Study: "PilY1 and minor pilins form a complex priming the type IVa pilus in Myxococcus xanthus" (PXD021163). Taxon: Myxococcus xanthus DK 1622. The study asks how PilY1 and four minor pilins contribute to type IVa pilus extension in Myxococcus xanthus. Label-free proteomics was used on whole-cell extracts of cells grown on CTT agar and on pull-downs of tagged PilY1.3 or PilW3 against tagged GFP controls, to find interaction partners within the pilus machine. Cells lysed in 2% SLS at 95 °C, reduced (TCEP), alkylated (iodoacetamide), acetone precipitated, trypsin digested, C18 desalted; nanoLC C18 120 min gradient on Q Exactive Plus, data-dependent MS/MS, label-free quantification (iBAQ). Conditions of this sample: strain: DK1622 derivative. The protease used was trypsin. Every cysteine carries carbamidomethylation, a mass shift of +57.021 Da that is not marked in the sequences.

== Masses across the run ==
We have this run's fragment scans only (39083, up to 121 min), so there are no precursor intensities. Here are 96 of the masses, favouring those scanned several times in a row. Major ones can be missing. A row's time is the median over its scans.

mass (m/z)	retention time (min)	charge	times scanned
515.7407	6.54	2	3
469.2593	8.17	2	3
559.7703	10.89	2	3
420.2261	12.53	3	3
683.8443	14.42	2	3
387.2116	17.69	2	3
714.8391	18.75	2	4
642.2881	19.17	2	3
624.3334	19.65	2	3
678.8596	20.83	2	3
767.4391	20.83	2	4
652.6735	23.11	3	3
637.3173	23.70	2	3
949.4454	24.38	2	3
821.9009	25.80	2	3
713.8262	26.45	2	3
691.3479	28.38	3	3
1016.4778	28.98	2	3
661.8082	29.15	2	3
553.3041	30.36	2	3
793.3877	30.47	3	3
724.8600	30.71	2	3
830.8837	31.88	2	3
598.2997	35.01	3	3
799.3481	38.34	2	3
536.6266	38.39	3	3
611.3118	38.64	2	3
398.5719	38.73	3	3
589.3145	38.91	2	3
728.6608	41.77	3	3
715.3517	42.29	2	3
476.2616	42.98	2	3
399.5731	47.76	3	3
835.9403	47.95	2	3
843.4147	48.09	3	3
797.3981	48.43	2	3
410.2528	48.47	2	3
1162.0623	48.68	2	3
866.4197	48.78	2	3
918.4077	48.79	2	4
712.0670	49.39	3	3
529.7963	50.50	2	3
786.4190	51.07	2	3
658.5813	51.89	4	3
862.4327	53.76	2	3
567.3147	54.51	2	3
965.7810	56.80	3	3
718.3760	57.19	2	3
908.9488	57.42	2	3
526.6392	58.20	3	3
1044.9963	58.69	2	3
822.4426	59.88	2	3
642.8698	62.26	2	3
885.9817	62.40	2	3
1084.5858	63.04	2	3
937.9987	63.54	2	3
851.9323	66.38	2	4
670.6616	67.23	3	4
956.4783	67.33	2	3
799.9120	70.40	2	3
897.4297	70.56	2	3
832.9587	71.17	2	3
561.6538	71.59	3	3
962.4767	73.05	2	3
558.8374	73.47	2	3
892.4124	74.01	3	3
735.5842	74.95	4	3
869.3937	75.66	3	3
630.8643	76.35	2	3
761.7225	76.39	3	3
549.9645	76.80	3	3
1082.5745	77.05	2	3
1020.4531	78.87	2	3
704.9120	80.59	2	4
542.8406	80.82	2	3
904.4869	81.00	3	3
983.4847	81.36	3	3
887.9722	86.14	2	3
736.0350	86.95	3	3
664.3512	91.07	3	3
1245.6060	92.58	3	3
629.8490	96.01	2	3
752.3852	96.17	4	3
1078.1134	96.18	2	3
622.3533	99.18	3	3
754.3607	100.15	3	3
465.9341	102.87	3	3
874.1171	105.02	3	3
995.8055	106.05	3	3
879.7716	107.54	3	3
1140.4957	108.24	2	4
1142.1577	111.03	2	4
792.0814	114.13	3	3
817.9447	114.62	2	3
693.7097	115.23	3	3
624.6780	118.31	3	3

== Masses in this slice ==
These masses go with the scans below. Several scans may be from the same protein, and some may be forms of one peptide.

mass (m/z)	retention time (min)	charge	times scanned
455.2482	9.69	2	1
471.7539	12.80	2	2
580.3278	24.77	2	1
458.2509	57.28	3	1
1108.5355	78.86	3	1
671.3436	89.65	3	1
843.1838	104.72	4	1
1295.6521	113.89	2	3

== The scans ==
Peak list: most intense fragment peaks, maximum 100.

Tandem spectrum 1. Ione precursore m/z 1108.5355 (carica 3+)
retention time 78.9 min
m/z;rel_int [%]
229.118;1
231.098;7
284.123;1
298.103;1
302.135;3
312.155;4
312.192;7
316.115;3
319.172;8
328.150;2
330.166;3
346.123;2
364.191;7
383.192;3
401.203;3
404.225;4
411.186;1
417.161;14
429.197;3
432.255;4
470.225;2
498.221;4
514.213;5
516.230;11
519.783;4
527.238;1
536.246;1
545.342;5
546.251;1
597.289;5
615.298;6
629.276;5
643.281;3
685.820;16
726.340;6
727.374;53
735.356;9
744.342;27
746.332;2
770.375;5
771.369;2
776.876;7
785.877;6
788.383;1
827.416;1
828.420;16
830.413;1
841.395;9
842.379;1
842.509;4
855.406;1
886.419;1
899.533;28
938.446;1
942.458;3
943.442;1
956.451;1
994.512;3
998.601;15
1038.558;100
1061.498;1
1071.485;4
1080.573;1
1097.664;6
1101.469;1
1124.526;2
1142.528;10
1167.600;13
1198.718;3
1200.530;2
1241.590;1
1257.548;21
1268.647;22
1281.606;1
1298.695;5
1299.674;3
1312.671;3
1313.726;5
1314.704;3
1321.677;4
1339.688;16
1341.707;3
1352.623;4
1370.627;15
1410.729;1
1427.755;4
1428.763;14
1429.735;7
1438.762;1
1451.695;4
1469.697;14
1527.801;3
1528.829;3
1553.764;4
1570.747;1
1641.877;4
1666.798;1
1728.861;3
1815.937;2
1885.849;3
Plausible peptides:
#1 TPTESVEPTEADIVTEADVATEPITPPESAAR (98%)
Protein: Valine--tRNA ligase (valS, Q1D3Z2)
Peak assignments: 229.118 -> internal-VE, 231.098 -> internal-TE, 284.123 -> internal-TEA-18, 298.103 -> internal-EAD-18, 302.135 -> internal-TEA, 312.155 -> internal-VTE-18, 312.192 -> internal-PIT, 316.115 -> internal-EAD, 328.150 -> internal-PTE, 330.166 -> internal-VTE, 364.191 -> y7(2+), 401.203 -> a4, 404.225 -> y4, 411.186 -> b4-18, 417.161 -> internal-TEAD, 429.197 -> b4, 498.221 -> b5-18, 514.213 -> internal-PTEAD, 516.230 -> b5, 519.783 -> y10(2+), 597.289 -> b6-18, 615.298 -> b6, 727.374 -> y7, 744.342 -> b7, 828.420 -> y8, 841.395 -> b8, 1038.558 -> y10, 1071.485 -> b10, 1142.528 -> b11, 1167.600 -> y11, 1257.548 -> b12, 1268.647 -> y12, 1321.677 -> y13-18, 1339.688 -> y13, 1352.623 -> b13-18, 1370.627 -> b13, 1438.762 -> y14, 1451.695 -> b14-18, 1469.697 -> b14, 1570.747 -> b15, 1885.849 -> b18

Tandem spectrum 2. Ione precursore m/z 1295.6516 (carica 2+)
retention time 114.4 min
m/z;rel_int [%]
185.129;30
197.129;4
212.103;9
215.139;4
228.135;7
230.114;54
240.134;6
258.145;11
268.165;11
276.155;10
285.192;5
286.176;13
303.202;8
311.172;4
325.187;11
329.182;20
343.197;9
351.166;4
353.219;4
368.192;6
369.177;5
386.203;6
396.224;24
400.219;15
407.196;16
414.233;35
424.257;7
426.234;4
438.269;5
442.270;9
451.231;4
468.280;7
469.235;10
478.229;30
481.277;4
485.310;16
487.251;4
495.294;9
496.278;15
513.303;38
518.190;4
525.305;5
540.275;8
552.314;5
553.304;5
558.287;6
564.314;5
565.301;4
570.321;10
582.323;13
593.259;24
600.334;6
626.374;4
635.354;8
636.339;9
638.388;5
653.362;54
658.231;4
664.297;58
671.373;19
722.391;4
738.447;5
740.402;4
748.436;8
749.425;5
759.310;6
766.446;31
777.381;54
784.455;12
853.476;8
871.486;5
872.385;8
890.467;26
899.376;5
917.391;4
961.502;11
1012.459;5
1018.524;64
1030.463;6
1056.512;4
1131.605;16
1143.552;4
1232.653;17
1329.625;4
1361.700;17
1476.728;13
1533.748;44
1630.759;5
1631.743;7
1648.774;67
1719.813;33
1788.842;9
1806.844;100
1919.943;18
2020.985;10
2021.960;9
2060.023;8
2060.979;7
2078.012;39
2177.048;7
Plausible peptides: no reliable match

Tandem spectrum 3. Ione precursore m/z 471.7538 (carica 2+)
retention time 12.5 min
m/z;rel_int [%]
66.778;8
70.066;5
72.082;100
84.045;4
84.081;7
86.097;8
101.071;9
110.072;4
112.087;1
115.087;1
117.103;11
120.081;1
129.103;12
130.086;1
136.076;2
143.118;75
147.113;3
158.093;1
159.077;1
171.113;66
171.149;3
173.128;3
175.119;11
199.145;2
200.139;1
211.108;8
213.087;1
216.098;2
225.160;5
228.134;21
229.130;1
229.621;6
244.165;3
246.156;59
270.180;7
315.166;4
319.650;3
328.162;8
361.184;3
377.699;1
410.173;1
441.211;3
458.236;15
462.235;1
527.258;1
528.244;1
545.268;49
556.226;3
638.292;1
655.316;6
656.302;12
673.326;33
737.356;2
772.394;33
Plausible peptides:
#1 AVVQSPDAR (99%)
Protein: Valine--tRNA ligase (valS, Q1D3Z2)
Peak assignments: 70.066 -> imm P, 72.082 -> imm V, 84.045 -> imm Q-17, 101.071 -> imm Q, 112.087 -> imm R-17, 143.118 -> a2, 158.093 -> y1-17, 171.113 -> b2, 171.149 -> internal-VV-28, 175.119 -> y1, 199.145 -> internal-VV, 200.139 -> internal-VQ-28, 213.087 -> internal-PD, 216.098 -> internal-QS, 228.134 -> internal-VQ, 229.130 -> y2-17, 229.621 -> y4(2+), 246.156 -> y2, 270.180 -> b3, 315.166 -> internal-VQS, 328.162 -> y6-18(2+), 361.184 -> y3, 377.699 -> y7-18(2+), 441.211 -> y4-17, 458.236 -> y4, 527.258 -> y5-18, 528.244 -> y5-17, 545.268 -> y5, 655.316 -> y6-18, 656.302 -> y6-17, 673.326 -> y6, 772.394 -> y7

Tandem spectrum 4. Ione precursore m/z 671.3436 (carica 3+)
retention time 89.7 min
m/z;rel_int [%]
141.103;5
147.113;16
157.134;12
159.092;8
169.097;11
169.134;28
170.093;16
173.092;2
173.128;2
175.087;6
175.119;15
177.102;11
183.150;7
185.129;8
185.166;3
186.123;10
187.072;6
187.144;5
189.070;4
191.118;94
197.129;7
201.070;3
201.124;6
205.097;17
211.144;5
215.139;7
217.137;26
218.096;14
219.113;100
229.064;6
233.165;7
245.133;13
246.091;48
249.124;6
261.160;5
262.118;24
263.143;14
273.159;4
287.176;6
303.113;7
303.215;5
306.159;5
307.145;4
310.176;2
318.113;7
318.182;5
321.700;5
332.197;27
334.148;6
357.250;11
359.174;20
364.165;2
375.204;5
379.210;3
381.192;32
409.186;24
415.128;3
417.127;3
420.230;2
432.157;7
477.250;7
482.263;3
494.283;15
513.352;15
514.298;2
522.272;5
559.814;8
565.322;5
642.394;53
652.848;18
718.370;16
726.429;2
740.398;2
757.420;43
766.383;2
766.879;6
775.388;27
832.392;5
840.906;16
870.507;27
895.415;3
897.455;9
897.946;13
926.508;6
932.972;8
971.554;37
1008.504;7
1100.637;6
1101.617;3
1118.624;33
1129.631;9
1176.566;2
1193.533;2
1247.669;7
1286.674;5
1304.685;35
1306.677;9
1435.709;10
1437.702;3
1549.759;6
Plausible peptides:
#1 FALMNMGEFTLDERPLK (90%)
Protein: Valine--tRNA ligase (valS, Q1D3Z2)
Peak assignments: 147.113 -> y1, 157.134 -> internal-AL-28, 183.150 -> internal-PL-28, 185.129 -> internal-AL, 187.072 -> internal-GE, 187.144 -> internal-TL-28, 189.070 -> internal-MG, 191.118 -> a2, 197.129 -> internal-TL-18, 211.144 -> internal-PL, 215.139 -> internal-TL, 217.137 -> internal-LM-28, 218.096 -> internal-MN-28, 219.113 -> b2, 245.133 -> internal-LM, 246.091 -> internal-MN, 249.124 -> internal-FT, 303.113 -> internal-NMG, 318.113 -> internal-MGE, 321.700 -> y5(2+), 332.197 -> b3, 357.250 -> y3, 359.174 -> internal-LMN, 379.210 -> y6(2+), 432.157 -> internal-NMGE, 513.352 -> y4, 559.814 -> y9(2+), 642.394 -> y5, 652.848 -> y11(2+), 718.370 -> y12(2+), 740.398 -> y6-17, 757.420 -> y6, 766.383 -> y13-18(2+), 766.879 -> y13-17(2+), 775.388 -> y13(2+), 832.392 -> y14-17(2+), 840.906 -> y14(2+), 870.507 -> y7, 897.455 -> y15(2+), 932.972 -> y16(2+), 971.554 -> y8, 1118.624 -> y9, 1247.669 -> y10, 1286.674 -> y11-18, 1304.685 -> y11, 1435.709 -> y12, 1549.759 -> y13

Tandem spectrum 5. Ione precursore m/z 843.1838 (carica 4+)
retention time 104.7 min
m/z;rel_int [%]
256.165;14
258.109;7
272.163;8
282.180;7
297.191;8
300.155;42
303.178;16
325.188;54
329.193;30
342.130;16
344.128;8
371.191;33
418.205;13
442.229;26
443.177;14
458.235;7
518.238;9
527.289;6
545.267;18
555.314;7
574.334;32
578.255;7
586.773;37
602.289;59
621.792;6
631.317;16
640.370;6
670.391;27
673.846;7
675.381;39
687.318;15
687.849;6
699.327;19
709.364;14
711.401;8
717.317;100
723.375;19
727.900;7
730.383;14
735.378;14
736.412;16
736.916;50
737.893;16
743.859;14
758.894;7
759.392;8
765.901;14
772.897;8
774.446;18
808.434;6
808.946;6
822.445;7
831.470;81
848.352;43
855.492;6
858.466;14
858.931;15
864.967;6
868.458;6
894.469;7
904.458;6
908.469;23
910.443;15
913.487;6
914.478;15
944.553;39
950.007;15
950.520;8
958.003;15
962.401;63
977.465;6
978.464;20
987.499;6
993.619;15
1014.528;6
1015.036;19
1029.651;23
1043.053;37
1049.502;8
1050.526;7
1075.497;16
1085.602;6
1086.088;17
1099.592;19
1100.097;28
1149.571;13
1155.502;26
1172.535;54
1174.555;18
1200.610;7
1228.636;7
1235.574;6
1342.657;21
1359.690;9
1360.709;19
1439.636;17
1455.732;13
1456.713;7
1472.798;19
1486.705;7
Plausible peptides:
#1 ADLAALATVASEHEVTHVVLGLPLNMDGSEGPR (99%)
Protein: Putative pre-16S rRNA nuclease (MXAN_5823, Q1D063)
Peak assignments: 256.165 -> internal-LAA, 272.163 -> a3, 300.155 -> b3, 325.188 -> internal-PLN, 329.193 -> y3, 371.191 -> b4, 442.229 -> b5, 458.235 -> y4, 545.267 -> y5, 555.314 -> b6, 578.255 -> y11-17(2+), 586.773 -> y11(2+), 602.289 -> y6, 717.317 -> y7, 848.352 -> y8, 858.931 -> b17(2+), 908.469 -> b18(2+), 958.003 -> b19(2+), 962.401 -> y9, 987.499 -> y19-17(2+), 1043.053 -> b21(2+), 1075.497 -> y10, 1099.592 -> b22(2+), 1100.097 -> b22(2+)+i, 1155.502 -> y11-17, 1172.535 -> y11, 1342.657 -> y13, 1455.732 -> y14

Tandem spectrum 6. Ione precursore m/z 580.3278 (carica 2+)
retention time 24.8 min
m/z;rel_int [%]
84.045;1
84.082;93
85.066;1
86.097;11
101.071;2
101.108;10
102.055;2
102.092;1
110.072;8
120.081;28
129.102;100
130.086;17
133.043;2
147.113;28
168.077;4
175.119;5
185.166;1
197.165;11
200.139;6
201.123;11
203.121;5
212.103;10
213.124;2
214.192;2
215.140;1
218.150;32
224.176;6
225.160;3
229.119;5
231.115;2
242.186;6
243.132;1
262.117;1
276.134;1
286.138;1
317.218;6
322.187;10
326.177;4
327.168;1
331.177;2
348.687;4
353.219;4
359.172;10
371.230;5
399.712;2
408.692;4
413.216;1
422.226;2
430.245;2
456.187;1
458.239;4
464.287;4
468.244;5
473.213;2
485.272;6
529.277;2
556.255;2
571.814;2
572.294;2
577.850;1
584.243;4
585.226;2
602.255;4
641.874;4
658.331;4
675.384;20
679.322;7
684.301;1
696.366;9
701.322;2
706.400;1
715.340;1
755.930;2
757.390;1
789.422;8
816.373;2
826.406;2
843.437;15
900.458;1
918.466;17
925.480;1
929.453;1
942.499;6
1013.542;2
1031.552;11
Plausible peptides:
#1 KLENPNFVAK (99%)
Protein: Valine--tRNA ligase (valS, Q1D3Z2)
Peak assignments: 84.045 -> imm E-18, 84.082 -> imm K-17, 86.097 -> imm L/I, 101.108 -> a1, 102.055 -> imm E, 120.081 -> imm F, 129.102 -> y1-18, 130.086 -> y1-17, 147.113 -> y1, 200.139 -> y2-18, 201.123 -> y2-17, 212.103 -> internal-NP, 214.192 -> a2, 215.140 -> internal-LE-28, 218.150 -> y2, 224.176 -> b2-18, 225.160 -> b2-17, 242.186 -> b2, 243.132 -> internal-LE, 262.117 -> internal-NF, 317.218 -> y3, 348.687 -> b6(2+), 353.219 -> b3-18, 359.172 -> internal-PNF, 371.230 -> b3, 413.216 -> b7-18(2+), 422.226 -> b7(2+), 458.239 -> internal-PNFV, 464.287 -> y4, 468.244 -> b4-17, 473.213 -> internal-NPNF, 485.272 -> b4, 529.277 -> internal-PNFVA, 571.814 -> prec-17(2+), 675.384 -> y6, 696.366 -> b6, 789.422 -> y7, 826.406 -> b7-17, 843.437 -> b7, 900.458 -> y8-18, 918.466 -> y8, 925.480 -> b8-17, 942.499 -> b8, 1013.542 -> b9, 1031.552 -> y9

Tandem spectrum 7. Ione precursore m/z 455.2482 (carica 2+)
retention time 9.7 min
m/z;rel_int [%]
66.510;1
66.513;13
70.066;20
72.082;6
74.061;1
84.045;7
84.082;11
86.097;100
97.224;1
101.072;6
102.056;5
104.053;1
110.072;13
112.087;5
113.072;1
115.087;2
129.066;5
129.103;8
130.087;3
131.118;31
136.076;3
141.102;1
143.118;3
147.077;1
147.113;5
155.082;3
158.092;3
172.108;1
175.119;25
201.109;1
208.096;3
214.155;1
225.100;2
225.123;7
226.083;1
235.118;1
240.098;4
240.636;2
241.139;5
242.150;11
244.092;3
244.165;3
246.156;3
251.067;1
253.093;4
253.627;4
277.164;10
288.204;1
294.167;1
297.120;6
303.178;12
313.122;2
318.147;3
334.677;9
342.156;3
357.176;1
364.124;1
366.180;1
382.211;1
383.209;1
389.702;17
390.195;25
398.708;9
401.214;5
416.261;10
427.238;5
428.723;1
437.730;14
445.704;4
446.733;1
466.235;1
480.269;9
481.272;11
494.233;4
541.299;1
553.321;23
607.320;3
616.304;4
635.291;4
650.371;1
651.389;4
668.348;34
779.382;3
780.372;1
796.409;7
Plausible peptides:
#1 LQDHLQR (99%)
Protein: Valine--tRNA ligase (valS, Q1D3Z2)
Peak assignments: 84.045 -> imm Q-17, 86.097 -> imm L/I, 101.072 -> imm Q, 110.072 -> imm H, 112.087 -> imm R-17, 158.092 -> y1-17, 175.119 -> y1, 214.155 -> a2, 225.100 -> internal-DH-28, 225.123 -> b2-17, 242.150 -> b2, 244.092 -> internal-QD, 253.093 -> internal-DH, 277.164 -> y4(2+), 303.178 -> y2, 334.677 -> y5(2+), 357.176 -> b3, 366.180 -> internal-DHL, 389.702 -> y6-18(2+), 390.195 -> y6-17(2+), 398.708 -> y6(2+), 416.261 -> y3, 446.733 -> prec-17(2+), 494.233 -> b4, 553.321 -> y4, 607.320 -> b5, 668.348 -> y5, 779.382 -> y6-17, 796.409 -> y6

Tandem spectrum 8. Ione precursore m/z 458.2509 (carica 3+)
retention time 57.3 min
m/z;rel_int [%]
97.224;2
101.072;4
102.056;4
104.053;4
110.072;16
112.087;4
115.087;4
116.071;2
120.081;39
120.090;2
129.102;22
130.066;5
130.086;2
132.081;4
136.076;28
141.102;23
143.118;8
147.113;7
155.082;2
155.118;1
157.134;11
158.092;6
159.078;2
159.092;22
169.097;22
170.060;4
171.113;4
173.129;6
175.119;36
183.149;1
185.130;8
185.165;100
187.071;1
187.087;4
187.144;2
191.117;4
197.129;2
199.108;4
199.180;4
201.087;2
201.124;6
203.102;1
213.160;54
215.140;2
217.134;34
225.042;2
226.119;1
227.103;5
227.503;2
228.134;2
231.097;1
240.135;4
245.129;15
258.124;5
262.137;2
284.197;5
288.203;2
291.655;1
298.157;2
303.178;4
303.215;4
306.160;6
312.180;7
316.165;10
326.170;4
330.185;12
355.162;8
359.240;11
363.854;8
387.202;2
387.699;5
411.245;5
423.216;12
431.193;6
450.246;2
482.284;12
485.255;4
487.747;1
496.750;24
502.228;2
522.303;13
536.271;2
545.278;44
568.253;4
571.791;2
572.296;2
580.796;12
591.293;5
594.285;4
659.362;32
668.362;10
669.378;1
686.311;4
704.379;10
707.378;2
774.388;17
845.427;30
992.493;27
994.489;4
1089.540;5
Plausible peptides:
#1 VLAPFADHYALR (99%)
Protein: Thioredoxin family protein (MXAN_3703, Q1D634)
Peak assignments: 110.072 -> imm H, 112.087 -> imm R-17, 120.081 -> imm F, 136.076 -> imm Y, 141.102 -> internal-AP-28, 157.134 -> internal-LA-28, 158.092 -> y1-17, 159.078 -> internal-AD-28, 169.097 -> internal-AP, 175.119 -> y1, 185.130 -> internal-LA, 185.165 -> a2, 187.071 -> internal-AD, 213.160 -> b2, 217.134 -> internal-PF-28, 245.129 -> internal-PF, 284.197 -> b3, 288.203 -> y2, 316.165 -> internal-APF, 330.185 -> y5(2+), 359.240 -> y3, 363.854 -> y9(3+), 387.202 -> internal-APFA, 387.699 -> y6(2+), 423.216 -> y7(2+), 431.193 -> internal-PFAD, 487.747 -> y8-18(2+), 496.750 -> y8(2+), 522.303 -> y4, 536.271 -> y9-18(2+), 545.278 -> y9(2+), 568.253 -> internal-PFADH, 571.791 -> y10-18(2+), 572.296 -> y10-18(2+)+i, 580.796 -> y10(2+), 659.362 -> y5, 774.388 -> y6, 845.427 -> y7, 992.493 -> y8, 1089.540 -> y9

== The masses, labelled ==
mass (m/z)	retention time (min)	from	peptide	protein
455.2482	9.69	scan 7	LQDHLQR	valS
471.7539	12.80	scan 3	AVVQSPDAR	valS
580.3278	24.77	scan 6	KLENPNFVAK	valS
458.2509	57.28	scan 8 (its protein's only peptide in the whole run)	VLAPFADHYALR	Thioredoxin family protein (Q1D634) (rests on one peptide)
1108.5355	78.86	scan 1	TPTESVEPTEADIVTEADVATEPITPPESAAR	valS
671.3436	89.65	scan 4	FALMNMGEFTLDERPLK	valS
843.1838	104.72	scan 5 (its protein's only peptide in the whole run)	ADLAALATVASEHEVTHVVLGLPLNMDGSEGPR	MXAN_5823 (rests on one peptide)
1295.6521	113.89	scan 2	unlabelled	-

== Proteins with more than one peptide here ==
- Scans 1, 3, 4, 6 and 7: 5 peptides of Valine--tRNA ligase (valS, Q1D3Z2). These scans cover residues 635-651, 807-815, 892-901, 924-930 and 947-978 of its 1306 residues.